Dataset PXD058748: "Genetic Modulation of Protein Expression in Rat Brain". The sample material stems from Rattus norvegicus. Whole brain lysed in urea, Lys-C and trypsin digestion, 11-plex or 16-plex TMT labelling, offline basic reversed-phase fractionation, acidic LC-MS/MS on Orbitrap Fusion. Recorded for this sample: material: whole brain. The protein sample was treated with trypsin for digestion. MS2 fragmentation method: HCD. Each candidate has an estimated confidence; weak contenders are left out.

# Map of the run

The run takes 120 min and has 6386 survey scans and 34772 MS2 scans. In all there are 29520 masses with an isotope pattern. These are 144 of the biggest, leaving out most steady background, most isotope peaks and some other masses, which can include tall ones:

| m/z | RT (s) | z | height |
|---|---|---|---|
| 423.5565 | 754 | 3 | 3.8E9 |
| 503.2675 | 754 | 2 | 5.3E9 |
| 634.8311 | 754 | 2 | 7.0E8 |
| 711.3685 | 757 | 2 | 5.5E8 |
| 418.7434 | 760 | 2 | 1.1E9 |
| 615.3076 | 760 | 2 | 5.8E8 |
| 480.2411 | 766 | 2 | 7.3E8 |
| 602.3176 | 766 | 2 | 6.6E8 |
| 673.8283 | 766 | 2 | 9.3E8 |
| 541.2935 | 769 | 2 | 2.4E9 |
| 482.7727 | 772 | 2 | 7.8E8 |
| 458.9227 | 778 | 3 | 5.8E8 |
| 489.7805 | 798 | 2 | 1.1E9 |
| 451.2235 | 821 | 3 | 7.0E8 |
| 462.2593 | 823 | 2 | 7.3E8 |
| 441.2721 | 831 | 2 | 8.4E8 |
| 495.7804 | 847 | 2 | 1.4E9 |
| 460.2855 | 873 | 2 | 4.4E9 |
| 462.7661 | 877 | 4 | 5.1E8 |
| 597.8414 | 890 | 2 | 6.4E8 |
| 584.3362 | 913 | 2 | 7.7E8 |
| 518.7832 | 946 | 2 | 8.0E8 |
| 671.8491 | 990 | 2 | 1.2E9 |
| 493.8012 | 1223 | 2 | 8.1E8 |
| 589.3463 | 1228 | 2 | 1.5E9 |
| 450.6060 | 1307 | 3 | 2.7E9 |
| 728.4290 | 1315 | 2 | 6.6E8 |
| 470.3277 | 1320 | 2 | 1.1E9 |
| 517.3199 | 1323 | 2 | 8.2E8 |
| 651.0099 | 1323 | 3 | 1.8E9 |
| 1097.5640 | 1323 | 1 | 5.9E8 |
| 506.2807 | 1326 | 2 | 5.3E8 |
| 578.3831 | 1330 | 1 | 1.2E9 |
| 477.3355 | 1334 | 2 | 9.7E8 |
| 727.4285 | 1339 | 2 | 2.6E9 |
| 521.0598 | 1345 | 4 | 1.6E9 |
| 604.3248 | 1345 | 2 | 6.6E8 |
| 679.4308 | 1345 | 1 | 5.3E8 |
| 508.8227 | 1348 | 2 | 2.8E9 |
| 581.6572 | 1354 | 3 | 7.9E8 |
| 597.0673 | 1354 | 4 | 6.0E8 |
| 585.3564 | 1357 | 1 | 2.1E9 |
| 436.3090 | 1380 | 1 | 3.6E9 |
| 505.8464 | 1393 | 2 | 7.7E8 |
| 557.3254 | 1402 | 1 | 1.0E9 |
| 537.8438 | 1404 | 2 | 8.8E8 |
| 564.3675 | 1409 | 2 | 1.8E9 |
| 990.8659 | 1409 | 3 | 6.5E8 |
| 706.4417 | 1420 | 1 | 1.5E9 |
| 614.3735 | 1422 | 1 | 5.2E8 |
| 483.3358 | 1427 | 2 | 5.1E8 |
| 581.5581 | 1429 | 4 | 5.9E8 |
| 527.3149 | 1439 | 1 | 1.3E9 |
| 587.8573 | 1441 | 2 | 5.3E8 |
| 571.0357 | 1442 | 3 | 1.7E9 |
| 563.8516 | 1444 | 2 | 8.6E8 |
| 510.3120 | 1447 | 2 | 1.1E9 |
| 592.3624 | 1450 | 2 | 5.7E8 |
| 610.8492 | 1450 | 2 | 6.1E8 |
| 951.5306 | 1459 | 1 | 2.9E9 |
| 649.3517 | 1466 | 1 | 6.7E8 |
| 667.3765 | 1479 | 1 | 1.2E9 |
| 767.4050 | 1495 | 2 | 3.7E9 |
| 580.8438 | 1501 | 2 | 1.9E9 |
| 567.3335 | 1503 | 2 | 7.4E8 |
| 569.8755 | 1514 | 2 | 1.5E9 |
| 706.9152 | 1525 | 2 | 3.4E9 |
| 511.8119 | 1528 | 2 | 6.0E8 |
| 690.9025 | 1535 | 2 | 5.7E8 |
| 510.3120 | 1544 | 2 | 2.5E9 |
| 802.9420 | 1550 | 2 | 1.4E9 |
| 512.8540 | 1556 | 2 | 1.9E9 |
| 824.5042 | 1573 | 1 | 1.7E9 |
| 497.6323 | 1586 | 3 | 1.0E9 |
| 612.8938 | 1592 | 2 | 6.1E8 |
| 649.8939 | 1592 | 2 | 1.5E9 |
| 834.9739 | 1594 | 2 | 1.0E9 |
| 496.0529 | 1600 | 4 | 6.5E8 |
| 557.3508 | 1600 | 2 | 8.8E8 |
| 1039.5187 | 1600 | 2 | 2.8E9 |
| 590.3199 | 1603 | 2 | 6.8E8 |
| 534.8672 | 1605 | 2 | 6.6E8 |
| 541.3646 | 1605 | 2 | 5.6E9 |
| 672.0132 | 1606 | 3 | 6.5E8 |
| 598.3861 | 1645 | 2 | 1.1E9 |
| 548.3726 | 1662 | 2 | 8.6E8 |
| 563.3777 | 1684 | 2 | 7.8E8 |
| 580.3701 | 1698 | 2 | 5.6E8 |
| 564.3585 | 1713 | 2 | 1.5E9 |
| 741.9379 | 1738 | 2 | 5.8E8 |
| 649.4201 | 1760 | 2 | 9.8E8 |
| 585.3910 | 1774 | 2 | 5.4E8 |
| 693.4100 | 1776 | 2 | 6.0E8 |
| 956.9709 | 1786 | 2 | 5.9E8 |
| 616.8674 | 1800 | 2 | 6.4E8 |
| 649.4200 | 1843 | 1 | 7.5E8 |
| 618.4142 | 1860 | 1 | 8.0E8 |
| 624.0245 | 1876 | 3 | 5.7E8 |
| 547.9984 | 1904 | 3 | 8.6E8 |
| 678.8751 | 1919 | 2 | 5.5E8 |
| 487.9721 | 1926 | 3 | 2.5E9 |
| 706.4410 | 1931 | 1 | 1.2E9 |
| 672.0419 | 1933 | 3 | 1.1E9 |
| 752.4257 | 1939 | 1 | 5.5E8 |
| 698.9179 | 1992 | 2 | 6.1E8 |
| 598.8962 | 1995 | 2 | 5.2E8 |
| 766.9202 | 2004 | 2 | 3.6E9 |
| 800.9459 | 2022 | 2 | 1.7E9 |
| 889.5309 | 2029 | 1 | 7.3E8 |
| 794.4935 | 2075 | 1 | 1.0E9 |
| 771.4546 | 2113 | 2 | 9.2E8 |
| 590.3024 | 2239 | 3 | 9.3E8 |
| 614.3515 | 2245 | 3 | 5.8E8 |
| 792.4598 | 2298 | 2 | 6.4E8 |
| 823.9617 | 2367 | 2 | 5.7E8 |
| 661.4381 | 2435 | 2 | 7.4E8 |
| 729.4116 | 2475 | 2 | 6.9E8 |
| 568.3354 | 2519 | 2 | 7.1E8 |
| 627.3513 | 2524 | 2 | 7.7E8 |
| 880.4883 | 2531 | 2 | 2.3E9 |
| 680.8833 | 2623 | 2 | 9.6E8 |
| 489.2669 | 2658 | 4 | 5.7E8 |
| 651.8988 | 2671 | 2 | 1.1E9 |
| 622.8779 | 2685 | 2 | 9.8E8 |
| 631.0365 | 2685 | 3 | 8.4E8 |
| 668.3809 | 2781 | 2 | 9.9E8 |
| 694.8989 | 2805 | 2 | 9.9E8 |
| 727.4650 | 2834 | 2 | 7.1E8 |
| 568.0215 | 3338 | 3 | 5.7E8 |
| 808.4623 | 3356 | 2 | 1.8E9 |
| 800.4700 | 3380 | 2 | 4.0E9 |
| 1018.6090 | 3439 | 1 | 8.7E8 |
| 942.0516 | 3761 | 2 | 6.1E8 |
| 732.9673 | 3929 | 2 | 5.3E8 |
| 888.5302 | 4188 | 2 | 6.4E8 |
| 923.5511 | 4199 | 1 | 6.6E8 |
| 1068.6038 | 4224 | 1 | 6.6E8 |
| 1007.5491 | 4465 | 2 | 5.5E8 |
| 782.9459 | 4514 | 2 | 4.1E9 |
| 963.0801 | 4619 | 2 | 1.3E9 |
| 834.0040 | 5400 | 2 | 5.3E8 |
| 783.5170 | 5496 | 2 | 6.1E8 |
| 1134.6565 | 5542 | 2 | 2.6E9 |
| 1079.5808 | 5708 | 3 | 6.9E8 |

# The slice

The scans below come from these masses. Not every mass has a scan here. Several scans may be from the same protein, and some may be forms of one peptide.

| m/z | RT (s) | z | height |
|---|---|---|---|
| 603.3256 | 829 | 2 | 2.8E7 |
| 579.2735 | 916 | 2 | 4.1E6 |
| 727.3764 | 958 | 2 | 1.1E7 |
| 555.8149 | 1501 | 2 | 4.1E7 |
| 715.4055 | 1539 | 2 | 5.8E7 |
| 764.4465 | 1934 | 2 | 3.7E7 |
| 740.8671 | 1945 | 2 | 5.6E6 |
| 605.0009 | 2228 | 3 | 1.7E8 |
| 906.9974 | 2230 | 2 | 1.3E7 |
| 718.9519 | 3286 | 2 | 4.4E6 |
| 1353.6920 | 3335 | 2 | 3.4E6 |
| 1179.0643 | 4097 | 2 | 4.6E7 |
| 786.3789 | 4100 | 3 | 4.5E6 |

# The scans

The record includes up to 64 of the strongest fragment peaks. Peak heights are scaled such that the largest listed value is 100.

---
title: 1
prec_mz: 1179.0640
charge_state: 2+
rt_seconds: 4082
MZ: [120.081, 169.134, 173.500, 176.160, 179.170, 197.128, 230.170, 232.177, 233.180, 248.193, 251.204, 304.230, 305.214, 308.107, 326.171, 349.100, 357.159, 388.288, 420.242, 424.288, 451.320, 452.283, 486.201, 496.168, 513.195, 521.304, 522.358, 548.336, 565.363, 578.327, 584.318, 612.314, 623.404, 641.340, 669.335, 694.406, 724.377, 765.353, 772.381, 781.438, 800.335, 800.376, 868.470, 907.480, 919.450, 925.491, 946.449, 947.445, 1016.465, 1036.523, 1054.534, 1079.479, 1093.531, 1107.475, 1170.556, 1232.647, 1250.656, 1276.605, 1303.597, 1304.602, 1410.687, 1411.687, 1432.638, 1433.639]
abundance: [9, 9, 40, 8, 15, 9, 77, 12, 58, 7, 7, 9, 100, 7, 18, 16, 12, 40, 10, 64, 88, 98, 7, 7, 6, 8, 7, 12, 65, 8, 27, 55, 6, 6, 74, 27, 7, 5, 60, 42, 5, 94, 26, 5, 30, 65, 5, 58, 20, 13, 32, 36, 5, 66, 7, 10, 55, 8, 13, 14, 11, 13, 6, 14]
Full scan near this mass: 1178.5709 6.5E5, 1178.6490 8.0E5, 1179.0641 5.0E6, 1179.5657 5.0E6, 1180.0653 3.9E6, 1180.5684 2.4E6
Marked peaks:
120.081: immonium F
169.134: internal PV-CO
197.128: internal PV
305.214: cleaved tag
308.107: internal FC[Carbamidomethyl]
326.171: internal PVE
349.100: internal C[Carbamidomethyl]GM
357.159: internal C[Carbamidomethyl]PV
424.288: a1
451.320: y1
452.283: b1
486.201: internal C[Carbamidomethyl]PVE
496.168: internal C[Carbamidomethyl]GMF
548.336: y2-NH3
565.363: y2
584.318: a2
612.314: b2
641.340: a3
669.335: b3
694.406: y3
772.381: a4
781.438: y4
800.376: b4
868.470: y5
907.480: y6-H2O
919.450: a5
925.491: y6
947.445: b5
1036.523: y7-H2O
1054.534: y7
1079.479: a6
1107.475: b6
1170.556: prec-NH3++
1232.647: y9-H2O
1250.656: y9
1303.597: b8
1304.602: b8 13C
1410.687: y10
1411.687: y10 13C
1432.638: b9
Proposed peptide: [TMTpro]-FC[Carbamidomethyl]GMFC[Carbamidomethyl]PVEGSSENK[TMTpro]
Confidence in the match: 99%
Next best: n/a

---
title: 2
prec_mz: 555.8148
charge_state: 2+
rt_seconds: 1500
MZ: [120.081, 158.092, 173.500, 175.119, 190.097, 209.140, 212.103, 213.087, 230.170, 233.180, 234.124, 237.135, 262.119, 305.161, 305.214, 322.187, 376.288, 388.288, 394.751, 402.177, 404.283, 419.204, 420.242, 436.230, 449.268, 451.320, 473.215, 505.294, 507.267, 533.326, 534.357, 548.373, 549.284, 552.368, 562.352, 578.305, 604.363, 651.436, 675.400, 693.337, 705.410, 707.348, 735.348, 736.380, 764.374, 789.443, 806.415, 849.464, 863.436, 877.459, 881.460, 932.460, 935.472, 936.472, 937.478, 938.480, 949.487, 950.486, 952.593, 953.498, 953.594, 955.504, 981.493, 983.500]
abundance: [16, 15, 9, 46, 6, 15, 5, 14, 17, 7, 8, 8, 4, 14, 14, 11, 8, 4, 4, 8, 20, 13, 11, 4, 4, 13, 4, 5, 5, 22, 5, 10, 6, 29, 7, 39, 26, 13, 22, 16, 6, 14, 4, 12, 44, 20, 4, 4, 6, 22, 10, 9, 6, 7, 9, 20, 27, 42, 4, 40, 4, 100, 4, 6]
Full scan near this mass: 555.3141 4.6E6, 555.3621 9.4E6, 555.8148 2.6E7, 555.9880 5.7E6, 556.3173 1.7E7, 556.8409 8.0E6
Marked peaks:
120.081: immonium F
158.092: y1-NH3
175.119: y1
305.161: y2-NH3
305.214: cleaved tag
322.187: y2
376.288: a1
404.283: b1
419.204: y3-NH3
436.230: y3
507.267: y4
533.326: b2
578.305: y5
604.363: b3
675.400: b4
707.348: y6
789.443: b5
Proposed peptide: [TMTpro]-VEAANFR
Confidence in the match: 99%
Next best: n/a

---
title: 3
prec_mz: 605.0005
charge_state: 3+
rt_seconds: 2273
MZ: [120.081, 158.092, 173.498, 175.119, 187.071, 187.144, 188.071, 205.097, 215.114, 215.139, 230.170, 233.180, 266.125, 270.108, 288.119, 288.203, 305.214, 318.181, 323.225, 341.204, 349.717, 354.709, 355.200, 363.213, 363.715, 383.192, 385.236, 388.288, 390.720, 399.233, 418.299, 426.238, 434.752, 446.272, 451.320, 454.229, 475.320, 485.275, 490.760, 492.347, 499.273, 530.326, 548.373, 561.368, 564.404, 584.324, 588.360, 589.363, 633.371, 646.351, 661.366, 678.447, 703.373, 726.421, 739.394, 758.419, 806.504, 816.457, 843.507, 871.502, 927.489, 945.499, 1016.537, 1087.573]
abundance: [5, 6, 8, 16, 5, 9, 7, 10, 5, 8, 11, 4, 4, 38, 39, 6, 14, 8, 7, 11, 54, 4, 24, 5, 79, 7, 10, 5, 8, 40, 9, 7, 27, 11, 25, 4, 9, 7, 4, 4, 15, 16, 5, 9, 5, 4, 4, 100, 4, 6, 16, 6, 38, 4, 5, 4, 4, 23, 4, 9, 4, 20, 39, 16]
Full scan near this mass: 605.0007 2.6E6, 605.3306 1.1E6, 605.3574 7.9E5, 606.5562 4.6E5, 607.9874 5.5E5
Marked peaks:
158.092: y1-NH3
175.119: y1
187.144: internal TI-CO
215.114: y2-NH3
215.139: internal TI
305.214: cleaved tag
354.709: b4-H2O++
355.200: b4-NH3++
363.715: b4++
390.720: b5-NH3++
399.233: b5++
418.299: b1
426.238: b6-NH3++
434.752: b6++
446.272: y4
475.320: b2
490.760: b7-NH3++
499.273: b7++
561.368: a3
584.324: b9++
589.363: b3
646.351: y6
703.373: y7
726.421: b4
816.457: y8
927.489: y9-H2O
945.499: y9
1016.537: y10
1087.573: y11
Proposed peptide: [TMTpro]-IGNHAAEIGAETIGR
Confidence in the match: 99%
Next best: n/a

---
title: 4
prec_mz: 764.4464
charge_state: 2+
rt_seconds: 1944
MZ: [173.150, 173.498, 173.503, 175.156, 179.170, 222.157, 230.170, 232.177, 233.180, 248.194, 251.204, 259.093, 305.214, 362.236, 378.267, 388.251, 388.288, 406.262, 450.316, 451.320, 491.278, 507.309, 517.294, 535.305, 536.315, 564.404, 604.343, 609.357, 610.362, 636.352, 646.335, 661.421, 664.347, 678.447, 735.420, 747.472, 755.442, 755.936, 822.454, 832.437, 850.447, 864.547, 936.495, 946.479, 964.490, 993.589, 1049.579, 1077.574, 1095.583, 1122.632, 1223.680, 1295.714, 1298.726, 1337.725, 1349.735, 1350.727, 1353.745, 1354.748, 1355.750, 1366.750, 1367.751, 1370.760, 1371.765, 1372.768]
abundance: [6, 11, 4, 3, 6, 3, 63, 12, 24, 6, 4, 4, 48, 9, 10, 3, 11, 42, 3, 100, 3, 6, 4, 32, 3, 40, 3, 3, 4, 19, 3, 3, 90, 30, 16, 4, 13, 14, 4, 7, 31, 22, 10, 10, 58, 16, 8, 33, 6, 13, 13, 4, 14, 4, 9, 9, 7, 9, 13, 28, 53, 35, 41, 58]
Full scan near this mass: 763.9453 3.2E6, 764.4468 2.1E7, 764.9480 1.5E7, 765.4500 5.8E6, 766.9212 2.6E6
Marked peaks:
259.093: internal EE
305.214: cleaved tag
378.267: a1
406.262: b1
451.320: y1
507.309: a2
517.294: b2-H2O
535.305: b2
564.404: y2
636.352: a3
646.335: b3-H2O
661.421: y3-NH3
664.347: b3
678.447: y3
747.472: y4-H2O
755.442: prec-H2O++
755.936: prec-NH3++
822.454: a5
832.437: b5-H2O
850.447: b5
864.547: y5
936.495: a6
946.479: b6-H2O
964.490: b6
993.589: y6
1049.579: a7
1077.574: b7
1122.632: y7
Proposed peptide: [TMTpro]-TEEVSNLK[TMTpro]
Confidence in the match: 99%
Next best: n/a

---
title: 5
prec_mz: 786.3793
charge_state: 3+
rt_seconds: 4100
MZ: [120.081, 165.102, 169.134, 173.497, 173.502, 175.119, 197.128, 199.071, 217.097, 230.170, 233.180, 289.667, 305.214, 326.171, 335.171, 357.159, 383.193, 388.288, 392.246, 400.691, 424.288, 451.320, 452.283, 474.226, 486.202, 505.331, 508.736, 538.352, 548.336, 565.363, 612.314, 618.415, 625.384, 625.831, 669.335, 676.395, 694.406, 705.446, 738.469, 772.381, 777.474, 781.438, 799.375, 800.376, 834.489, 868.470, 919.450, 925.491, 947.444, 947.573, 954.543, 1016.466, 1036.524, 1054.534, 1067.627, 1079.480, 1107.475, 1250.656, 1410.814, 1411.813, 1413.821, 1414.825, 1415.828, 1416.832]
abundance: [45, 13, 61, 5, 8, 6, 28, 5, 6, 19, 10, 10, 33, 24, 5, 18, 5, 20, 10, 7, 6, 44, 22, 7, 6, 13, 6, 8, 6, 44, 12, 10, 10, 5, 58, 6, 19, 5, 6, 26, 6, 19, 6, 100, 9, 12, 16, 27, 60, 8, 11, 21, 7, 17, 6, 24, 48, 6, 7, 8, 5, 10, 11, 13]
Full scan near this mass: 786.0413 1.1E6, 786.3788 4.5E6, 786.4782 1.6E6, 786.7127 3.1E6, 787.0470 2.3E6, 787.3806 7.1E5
The same neutral mass as scan 1, in a different charge state and at about the same time. Shared peaks include that scan's y1, y2, y3, y4, y5, y6, y7 and y9.
Marked peaks:
120.081: immonium F
169.134: internal PV-CO
197.128: internal PV
305.214: cleaved tag
326.171: internal PVE
357.159: internal C[Carbamidomethyl]PV
383.193: internal PVEG
424.288: a1
451.320: y1
452.283: b1
486.202: internal C[Carbamidomethyl]PVE
548.336: y2-NH3
565.363: y2
612.314: b2
625.831: y9++
669.335: b3
676.395: y3-H2O
694.406: y3
772.381: a4
781.438: y4
800.376: b4
868.470: y5
919.450: a5
925.491: y6
947.444: b5
1036.524: y7-H2O
1054.534: y7
1079.480: a6
1107.475: b6
1250.656: y9
Proposed peptide: [TMTpro]-FC[Carbamidomethyl]GMFC[Carbamidomethyl]PVEGSSENK[TMTpro]
Confidence in the match: 99%
Next best: n/a

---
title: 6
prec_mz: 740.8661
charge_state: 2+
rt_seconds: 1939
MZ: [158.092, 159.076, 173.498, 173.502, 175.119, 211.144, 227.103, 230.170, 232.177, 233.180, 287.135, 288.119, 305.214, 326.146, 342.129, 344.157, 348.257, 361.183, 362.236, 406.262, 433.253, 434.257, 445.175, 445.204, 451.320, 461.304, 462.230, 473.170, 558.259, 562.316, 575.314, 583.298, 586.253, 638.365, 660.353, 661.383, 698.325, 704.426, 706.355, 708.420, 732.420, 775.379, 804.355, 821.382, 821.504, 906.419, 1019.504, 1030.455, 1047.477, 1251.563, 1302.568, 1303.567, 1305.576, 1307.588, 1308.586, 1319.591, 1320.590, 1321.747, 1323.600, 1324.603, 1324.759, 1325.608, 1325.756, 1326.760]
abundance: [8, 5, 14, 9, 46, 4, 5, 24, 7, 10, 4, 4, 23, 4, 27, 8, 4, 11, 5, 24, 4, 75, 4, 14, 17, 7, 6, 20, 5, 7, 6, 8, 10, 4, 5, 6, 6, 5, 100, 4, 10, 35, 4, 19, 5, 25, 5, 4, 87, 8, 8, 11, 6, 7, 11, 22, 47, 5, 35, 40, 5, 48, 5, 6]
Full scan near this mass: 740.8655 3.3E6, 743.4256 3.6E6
Marked peaks:
158.092: y1-NH3
159.076: internal TG
175.119: y1
227.103: internal PE
287.135: y2-NH3
288.119: internal TGE
305.214: cleaved tag
342.129: internal PED
344.157: y3-NH3
361.183: y3
406.262: a1
434.257: b1
445.204: y4-NH3
462.230: y4
473.170: internal PEDM
575.314: y5
586.253: internal PEDMI
660.353: b3
706.355: y6
775.379: b4
804.355: y7-NH3
821.382: y7
906.419: b5
1019.504: b6
1030.455: y9-NH3
1047.477: y9
Proposed peptide: [TMTpro]-EPEDMITGER
Confidence in the match: 99%
Next best: n/a

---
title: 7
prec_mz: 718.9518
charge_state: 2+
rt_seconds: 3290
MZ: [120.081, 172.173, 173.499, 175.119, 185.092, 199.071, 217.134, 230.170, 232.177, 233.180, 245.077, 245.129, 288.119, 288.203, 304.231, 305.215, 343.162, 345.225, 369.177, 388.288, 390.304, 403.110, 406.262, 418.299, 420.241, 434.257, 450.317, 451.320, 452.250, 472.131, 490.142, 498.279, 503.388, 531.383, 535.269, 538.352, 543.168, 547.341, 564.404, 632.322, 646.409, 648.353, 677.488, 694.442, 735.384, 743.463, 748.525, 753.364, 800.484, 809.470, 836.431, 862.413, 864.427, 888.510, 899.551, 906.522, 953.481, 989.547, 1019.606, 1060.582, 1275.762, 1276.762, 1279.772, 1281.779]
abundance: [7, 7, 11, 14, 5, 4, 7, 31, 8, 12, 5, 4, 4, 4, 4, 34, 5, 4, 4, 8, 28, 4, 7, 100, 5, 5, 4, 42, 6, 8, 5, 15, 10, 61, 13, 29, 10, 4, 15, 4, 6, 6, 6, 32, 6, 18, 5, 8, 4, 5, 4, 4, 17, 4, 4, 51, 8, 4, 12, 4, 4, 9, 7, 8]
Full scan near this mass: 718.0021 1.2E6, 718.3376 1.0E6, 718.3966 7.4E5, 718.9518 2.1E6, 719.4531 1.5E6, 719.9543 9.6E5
Marked peaks:
305.215: cleaved tag
369.177: internal PDGV
390.304: a1
418.299: b1
451.320: y1
503.388: a2
531.383: b2
538.352: y2
694.442: y4
743.463: b4
800.484: b5
809.470: y5
888.510: y6-H2O
899.551: b6
906.522: y6
1019.606: y7
Proposed peptide: [TMTpro]-LLPDGVSK[TMTpro]
Confidence in the match: 99%
Next best: n/a

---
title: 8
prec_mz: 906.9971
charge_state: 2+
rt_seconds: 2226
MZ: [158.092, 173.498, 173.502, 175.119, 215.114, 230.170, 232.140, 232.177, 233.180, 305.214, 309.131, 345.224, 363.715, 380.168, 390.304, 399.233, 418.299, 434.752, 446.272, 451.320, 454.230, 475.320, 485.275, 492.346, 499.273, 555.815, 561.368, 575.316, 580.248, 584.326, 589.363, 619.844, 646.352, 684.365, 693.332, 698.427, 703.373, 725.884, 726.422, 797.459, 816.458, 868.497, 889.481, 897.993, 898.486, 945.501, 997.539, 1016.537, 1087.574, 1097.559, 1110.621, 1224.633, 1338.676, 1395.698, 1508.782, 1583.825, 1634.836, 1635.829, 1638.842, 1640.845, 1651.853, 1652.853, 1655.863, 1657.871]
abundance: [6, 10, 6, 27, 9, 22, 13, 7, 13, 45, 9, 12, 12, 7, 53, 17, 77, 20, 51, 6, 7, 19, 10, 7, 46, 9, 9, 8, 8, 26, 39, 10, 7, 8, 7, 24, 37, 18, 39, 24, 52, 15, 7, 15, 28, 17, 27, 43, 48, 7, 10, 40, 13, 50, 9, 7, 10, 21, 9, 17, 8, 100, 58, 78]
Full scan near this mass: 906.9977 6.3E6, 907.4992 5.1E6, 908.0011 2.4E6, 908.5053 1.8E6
Same neutral mass as scan 3, at another charge. Shared peaks include that scan's y1, y4, y6, y7, y8, y9, y10 and y11.
Marked peaks:
158.092: y1-NH3
175.119: y1
215.114: y2-NH3
232.140: y2
305.214: cleaved tag
309.131: internal GNH
345.224: y3
380.168: internal GNHA
390.304: a1
418.299: b1
446.272: y4
475.320: b2
499.273: b7++
555.815: b8++
561.368: a3
575.316: y5
584.326: b9++
589.363: b3
619.844: b10++
646.352: y6
684.365: b11++
698.427: a4
703.373: y7
725.884: b12-H2O++
726.422: b4
797.459: b5
816.458: y8
868.497: b6
897.993: prec-H2O++
898.486: prec-NH3++
945.501: y9
997.539: b7
1016.537: y10
1087.574: y11
1110.621: b8
1224.633: y12
1338.676: y13
1395.698: y14
Proposed peptide: [TMTpro]-IGNHAAEIGAETIGR
Confidence in the match: 99%
Next best: n/a

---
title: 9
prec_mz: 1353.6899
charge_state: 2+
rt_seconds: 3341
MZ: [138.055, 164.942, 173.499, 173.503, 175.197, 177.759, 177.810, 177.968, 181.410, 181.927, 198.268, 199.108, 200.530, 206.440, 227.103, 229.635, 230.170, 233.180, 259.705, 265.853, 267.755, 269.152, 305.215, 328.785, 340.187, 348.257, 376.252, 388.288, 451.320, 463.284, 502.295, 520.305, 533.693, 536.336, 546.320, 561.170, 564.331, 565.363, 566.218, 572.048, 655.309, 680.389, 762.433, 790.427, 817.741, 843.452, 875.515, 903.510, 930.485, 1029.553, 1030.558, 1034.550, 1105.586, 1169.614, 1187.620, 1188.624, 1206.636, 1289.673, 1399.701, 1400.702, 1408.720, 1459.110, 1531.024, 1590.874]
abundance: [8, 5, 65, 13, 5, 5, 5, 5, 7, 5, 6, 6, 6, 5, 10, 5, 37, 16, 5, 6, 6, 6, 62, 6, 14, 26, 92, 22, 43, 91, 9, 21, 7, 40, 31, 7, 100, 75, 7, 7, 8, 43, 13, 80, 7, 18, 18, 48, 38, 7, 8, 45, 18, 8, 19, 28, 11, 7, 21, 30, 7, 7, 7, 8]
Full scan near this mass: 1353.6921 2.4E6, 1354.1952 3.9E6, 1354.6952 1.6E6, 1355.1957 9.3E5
Marked peaks:
199.108: internal TP
227.103: internal PE
305.215: cleaved tag
340.187: internal PEI
348.257: a1
376.252: b1
451.320: y1
463.284: b2
536.336: a3
546.320: b3-H2O
564.331: b3
565.363: y2
680.389: y3
762.433: a5
790.427: b5
843.452: y4
875.515: a6
903.510: b6
930.485: y5
1029.553: y6
1030.558: y6 13C
1034.550: b7
1105.586: b8
1169.614: y8-H2O
1187.620: y8
1188.624: b9-H2O
1206.636: b9
1289.673: b10-H2O
1399.701: y10
1400.702: y10 13C
Proposed peptide: [TMTpro]-ASTPEIMATTPDGTVSYDNK[TMTpro]
Confidence in the match: 99%
Next best: n/a

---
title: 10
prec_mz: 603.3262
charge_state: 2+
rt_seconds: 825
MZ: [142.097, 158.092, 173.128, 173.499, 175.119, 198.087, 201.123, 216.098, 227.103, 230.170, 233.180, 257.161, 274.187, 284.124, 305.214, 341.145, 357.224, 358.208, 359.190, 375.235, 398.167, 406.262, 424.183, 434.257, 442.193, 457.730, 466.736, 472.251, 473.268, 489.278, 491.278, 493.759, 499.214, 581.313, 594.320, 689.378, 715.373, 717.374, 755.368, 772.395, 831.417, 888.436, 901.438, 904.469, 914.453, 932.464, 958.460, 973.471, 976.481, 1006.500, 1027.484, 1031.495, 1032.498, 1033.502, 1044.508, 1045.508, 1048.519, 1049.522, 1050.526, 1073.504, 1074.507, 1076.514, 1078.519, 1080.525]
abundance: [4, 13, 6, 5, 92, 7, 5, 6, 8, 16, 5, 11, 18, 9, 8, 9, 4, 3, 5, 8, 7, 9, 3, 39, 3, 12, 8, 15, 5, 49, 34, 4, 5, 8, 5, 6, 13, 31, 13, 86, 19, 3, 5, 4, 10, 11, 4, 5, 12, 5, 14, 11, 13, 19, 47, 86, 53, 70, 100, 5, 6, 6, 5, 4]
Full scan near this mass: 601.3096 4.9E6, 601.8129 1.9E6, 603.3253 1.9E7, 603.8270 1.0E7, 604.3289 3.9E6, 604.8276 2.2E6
Marked peaks:
158.092: y1-NH3
173.128: internal TV-CO
175.119: y1
198.087: internal NT-H2O
201.123: internal TV
216.098: internal NT
227.103: internal PE
257.161: y2-NH3
274.187: y2
284.124: internal GPE
305.214: cleaved tag
341.145: internal PEN
357.224: y3-H2O
358.208: y3-NH3
375.235: y3
398.167: internal GPEN
406.262: a1
434.257: b1
442.193: internal PENT
472.251: y4-NH3
473.268: b2-H2O
489.278: y4
491.278: b2
594.320: prec-H2O++
689.378: a4
715.373: y6
717.374: b4
755.368: y7-NH3
772.395: y7
831.417: b5
904.469: a6
914.453: b6-H2O
932.464: b6
Proposed peptide: [TMTpro]-EGPENTVR
Confidence in the match: 99%
Next best: n/a

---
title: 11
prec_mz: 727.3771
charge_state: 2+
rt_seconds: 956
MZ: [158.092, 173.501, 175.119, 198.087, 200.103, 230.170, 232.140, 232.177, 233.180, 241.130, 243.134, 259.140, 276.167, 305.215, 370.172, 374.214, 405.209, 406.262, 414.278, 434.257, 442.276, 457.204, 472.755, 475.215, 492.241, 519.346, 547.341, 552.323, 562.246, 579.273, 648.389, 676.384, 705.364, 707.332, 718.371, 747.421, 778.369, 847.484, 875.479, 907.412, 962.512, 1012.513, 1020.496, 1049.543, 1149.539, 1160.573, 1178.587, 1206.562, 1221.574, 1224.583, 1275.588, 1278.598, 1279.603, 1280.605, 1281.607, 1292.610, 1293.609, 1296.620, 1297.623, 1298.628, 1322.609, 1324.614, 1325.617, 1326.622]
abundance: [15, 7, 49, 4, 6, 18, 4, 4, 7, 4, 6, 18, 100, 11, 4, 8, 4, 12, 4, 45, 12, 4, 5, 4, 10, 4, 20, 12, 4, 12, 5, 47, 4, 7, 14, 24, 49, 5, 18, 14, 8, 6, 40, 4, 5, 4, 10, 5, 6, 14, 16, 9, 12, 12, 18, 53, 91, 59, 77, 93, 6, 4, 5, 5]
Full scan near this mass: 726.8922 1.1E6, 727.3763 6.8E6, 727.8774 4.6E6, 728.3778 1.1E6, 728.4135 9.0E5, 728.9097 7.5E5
Marked peaks:
158.092: y1-NH3
175.119: y1
200.103: internal AQ
243.134: internal LE
259.140: y2-NH3
276.167: y2
305.215: cleaved tag
405.209: y3
406.262: a1
434.257: b1
475.215: y4-NH3
492.241: y4
519.346: a2
547.341: b2
562.246: y5-NH3
579.273: y5
648.389: a3
676.384: b3
707.332: y6
718.371: prec-H2O++
747.421: b4
778.369: y7
847.484: a5
875.479: b5
907.412: y8
962.512: b6
1020.496: y9
1049.543: b7
1160.573: b8-H2O
1178.587: b8
Proposed peptide: [TMTpro]-ELEAQSSETR
Confidence in the match: 99%
Next best: n/a

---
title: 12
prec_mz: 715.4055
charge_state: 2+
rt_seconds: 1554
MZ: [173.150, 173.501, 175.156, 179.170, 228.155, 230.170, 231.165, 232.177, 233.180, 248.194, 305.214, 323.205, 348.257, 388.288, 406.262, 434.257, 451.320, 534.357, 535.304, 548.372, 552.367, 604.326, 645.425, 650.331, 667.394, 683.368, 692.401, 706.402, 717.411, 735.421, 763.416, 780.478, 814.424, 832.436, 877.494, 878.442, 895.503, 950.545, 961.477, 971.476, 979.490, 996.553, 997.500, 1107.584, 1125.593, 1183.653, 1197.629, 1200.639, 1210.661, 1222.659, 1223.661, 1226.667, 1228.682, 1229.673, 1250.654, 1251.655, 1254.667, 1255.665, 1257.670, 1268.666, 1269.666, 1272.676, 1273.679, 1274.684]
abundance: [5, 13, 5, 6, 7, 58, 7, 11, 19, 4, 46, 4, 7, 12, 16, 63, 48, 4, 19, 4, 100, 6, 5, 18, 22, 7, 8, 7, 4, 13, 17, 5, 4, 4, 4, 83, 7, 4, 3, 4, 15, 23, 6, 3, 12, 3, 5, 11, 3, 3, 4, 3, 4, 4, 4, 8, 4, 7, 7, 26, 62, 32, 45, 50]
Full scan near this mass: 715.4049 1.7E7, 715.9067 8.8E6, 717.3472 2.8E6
Marked peaks:
305.214: cleaved tag
406.262: a1
434.257: b1
451.320: y1
534.357: y2-H2O
535.304: a2
552.367: y2
650.331: b3
667.394: y3
706.402: prec-H2O++
735.421: a4
763.416: b4
780.478: y4
878.442: b5
961.477: b6-H2O
979.490: b6
996.553: y6
Proposed peptide: [TMTpro]-EESLDTK[TMTpro]
Confidence in the match: 65%
Next best: none of these - 35%

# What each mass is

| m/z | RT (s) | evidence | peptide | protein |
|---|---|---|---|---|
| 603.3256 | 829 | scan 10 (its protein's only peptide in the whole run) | [TMTpro]-EGPENTVR | Aspscr1 (rests on one peptide) |
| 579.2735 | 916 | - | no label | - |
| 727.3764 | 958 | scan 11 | [TMTpro]-ELEAQSSETR | Mybbp1a |
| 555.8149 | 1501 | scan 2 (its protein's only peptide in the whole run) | [TMTpro]-VEAANFR | Ggt7 (rests on one peptide) |
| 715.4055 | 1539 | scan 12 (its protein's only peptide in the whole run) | [TMTpro]-EESLDTK[TMTpro] (uncertain) | RCG33049 (A6HHU6), if the peptide is right (rests on one peptide) |
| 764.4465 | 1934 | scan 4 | [TMTpro]-TEEVSNLK[TMTpro] | Larp1 |
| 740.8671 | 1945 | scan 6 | [TMTpro]-EPEDMITGER | Fry |
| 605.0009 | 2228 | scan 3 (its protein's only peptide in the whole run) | [TMTpro]-IGNHAAEIGAETIGR | Hba-a3 (rests on one peptide) |
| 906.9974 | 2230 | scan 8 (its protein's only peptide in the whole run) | [TMTpro]-IGNHAAEIGAETIGR | Hba-a3 (rests on one peptide) |
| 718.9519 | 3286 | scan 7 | [TMTpro]-LLPDGVSK[TMTpro] | Fry |
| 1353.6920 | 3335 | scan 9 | [TMTpro]-ASTPEIMATTPDGTVSYDNK[TMTpro] | Fry |
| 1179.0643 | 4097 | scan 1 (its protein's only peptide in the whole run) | [TMTpro]-FC[Carbamidomethyl]GMFC[Carbamidomethyl]PVEGSSENK[TMTpro] | Dpysl2 (rests on one peptide) |
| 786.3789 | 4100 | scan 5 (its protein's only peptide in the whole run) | [TMTpro]-FC[Carbamidomethyl]GMFC[Carbamidomethyl]PVEGSSENK[TMTpro] | Dpysl2 (rests on one peptide) |

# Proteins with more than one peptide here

- Scans 6, 7 and 9: 3 peptides of FRY microtubule binding protein (Fry, A0A096MKB4). These scans cover residues 634-643, 660-667 and 982-1001 of its 3056 residues.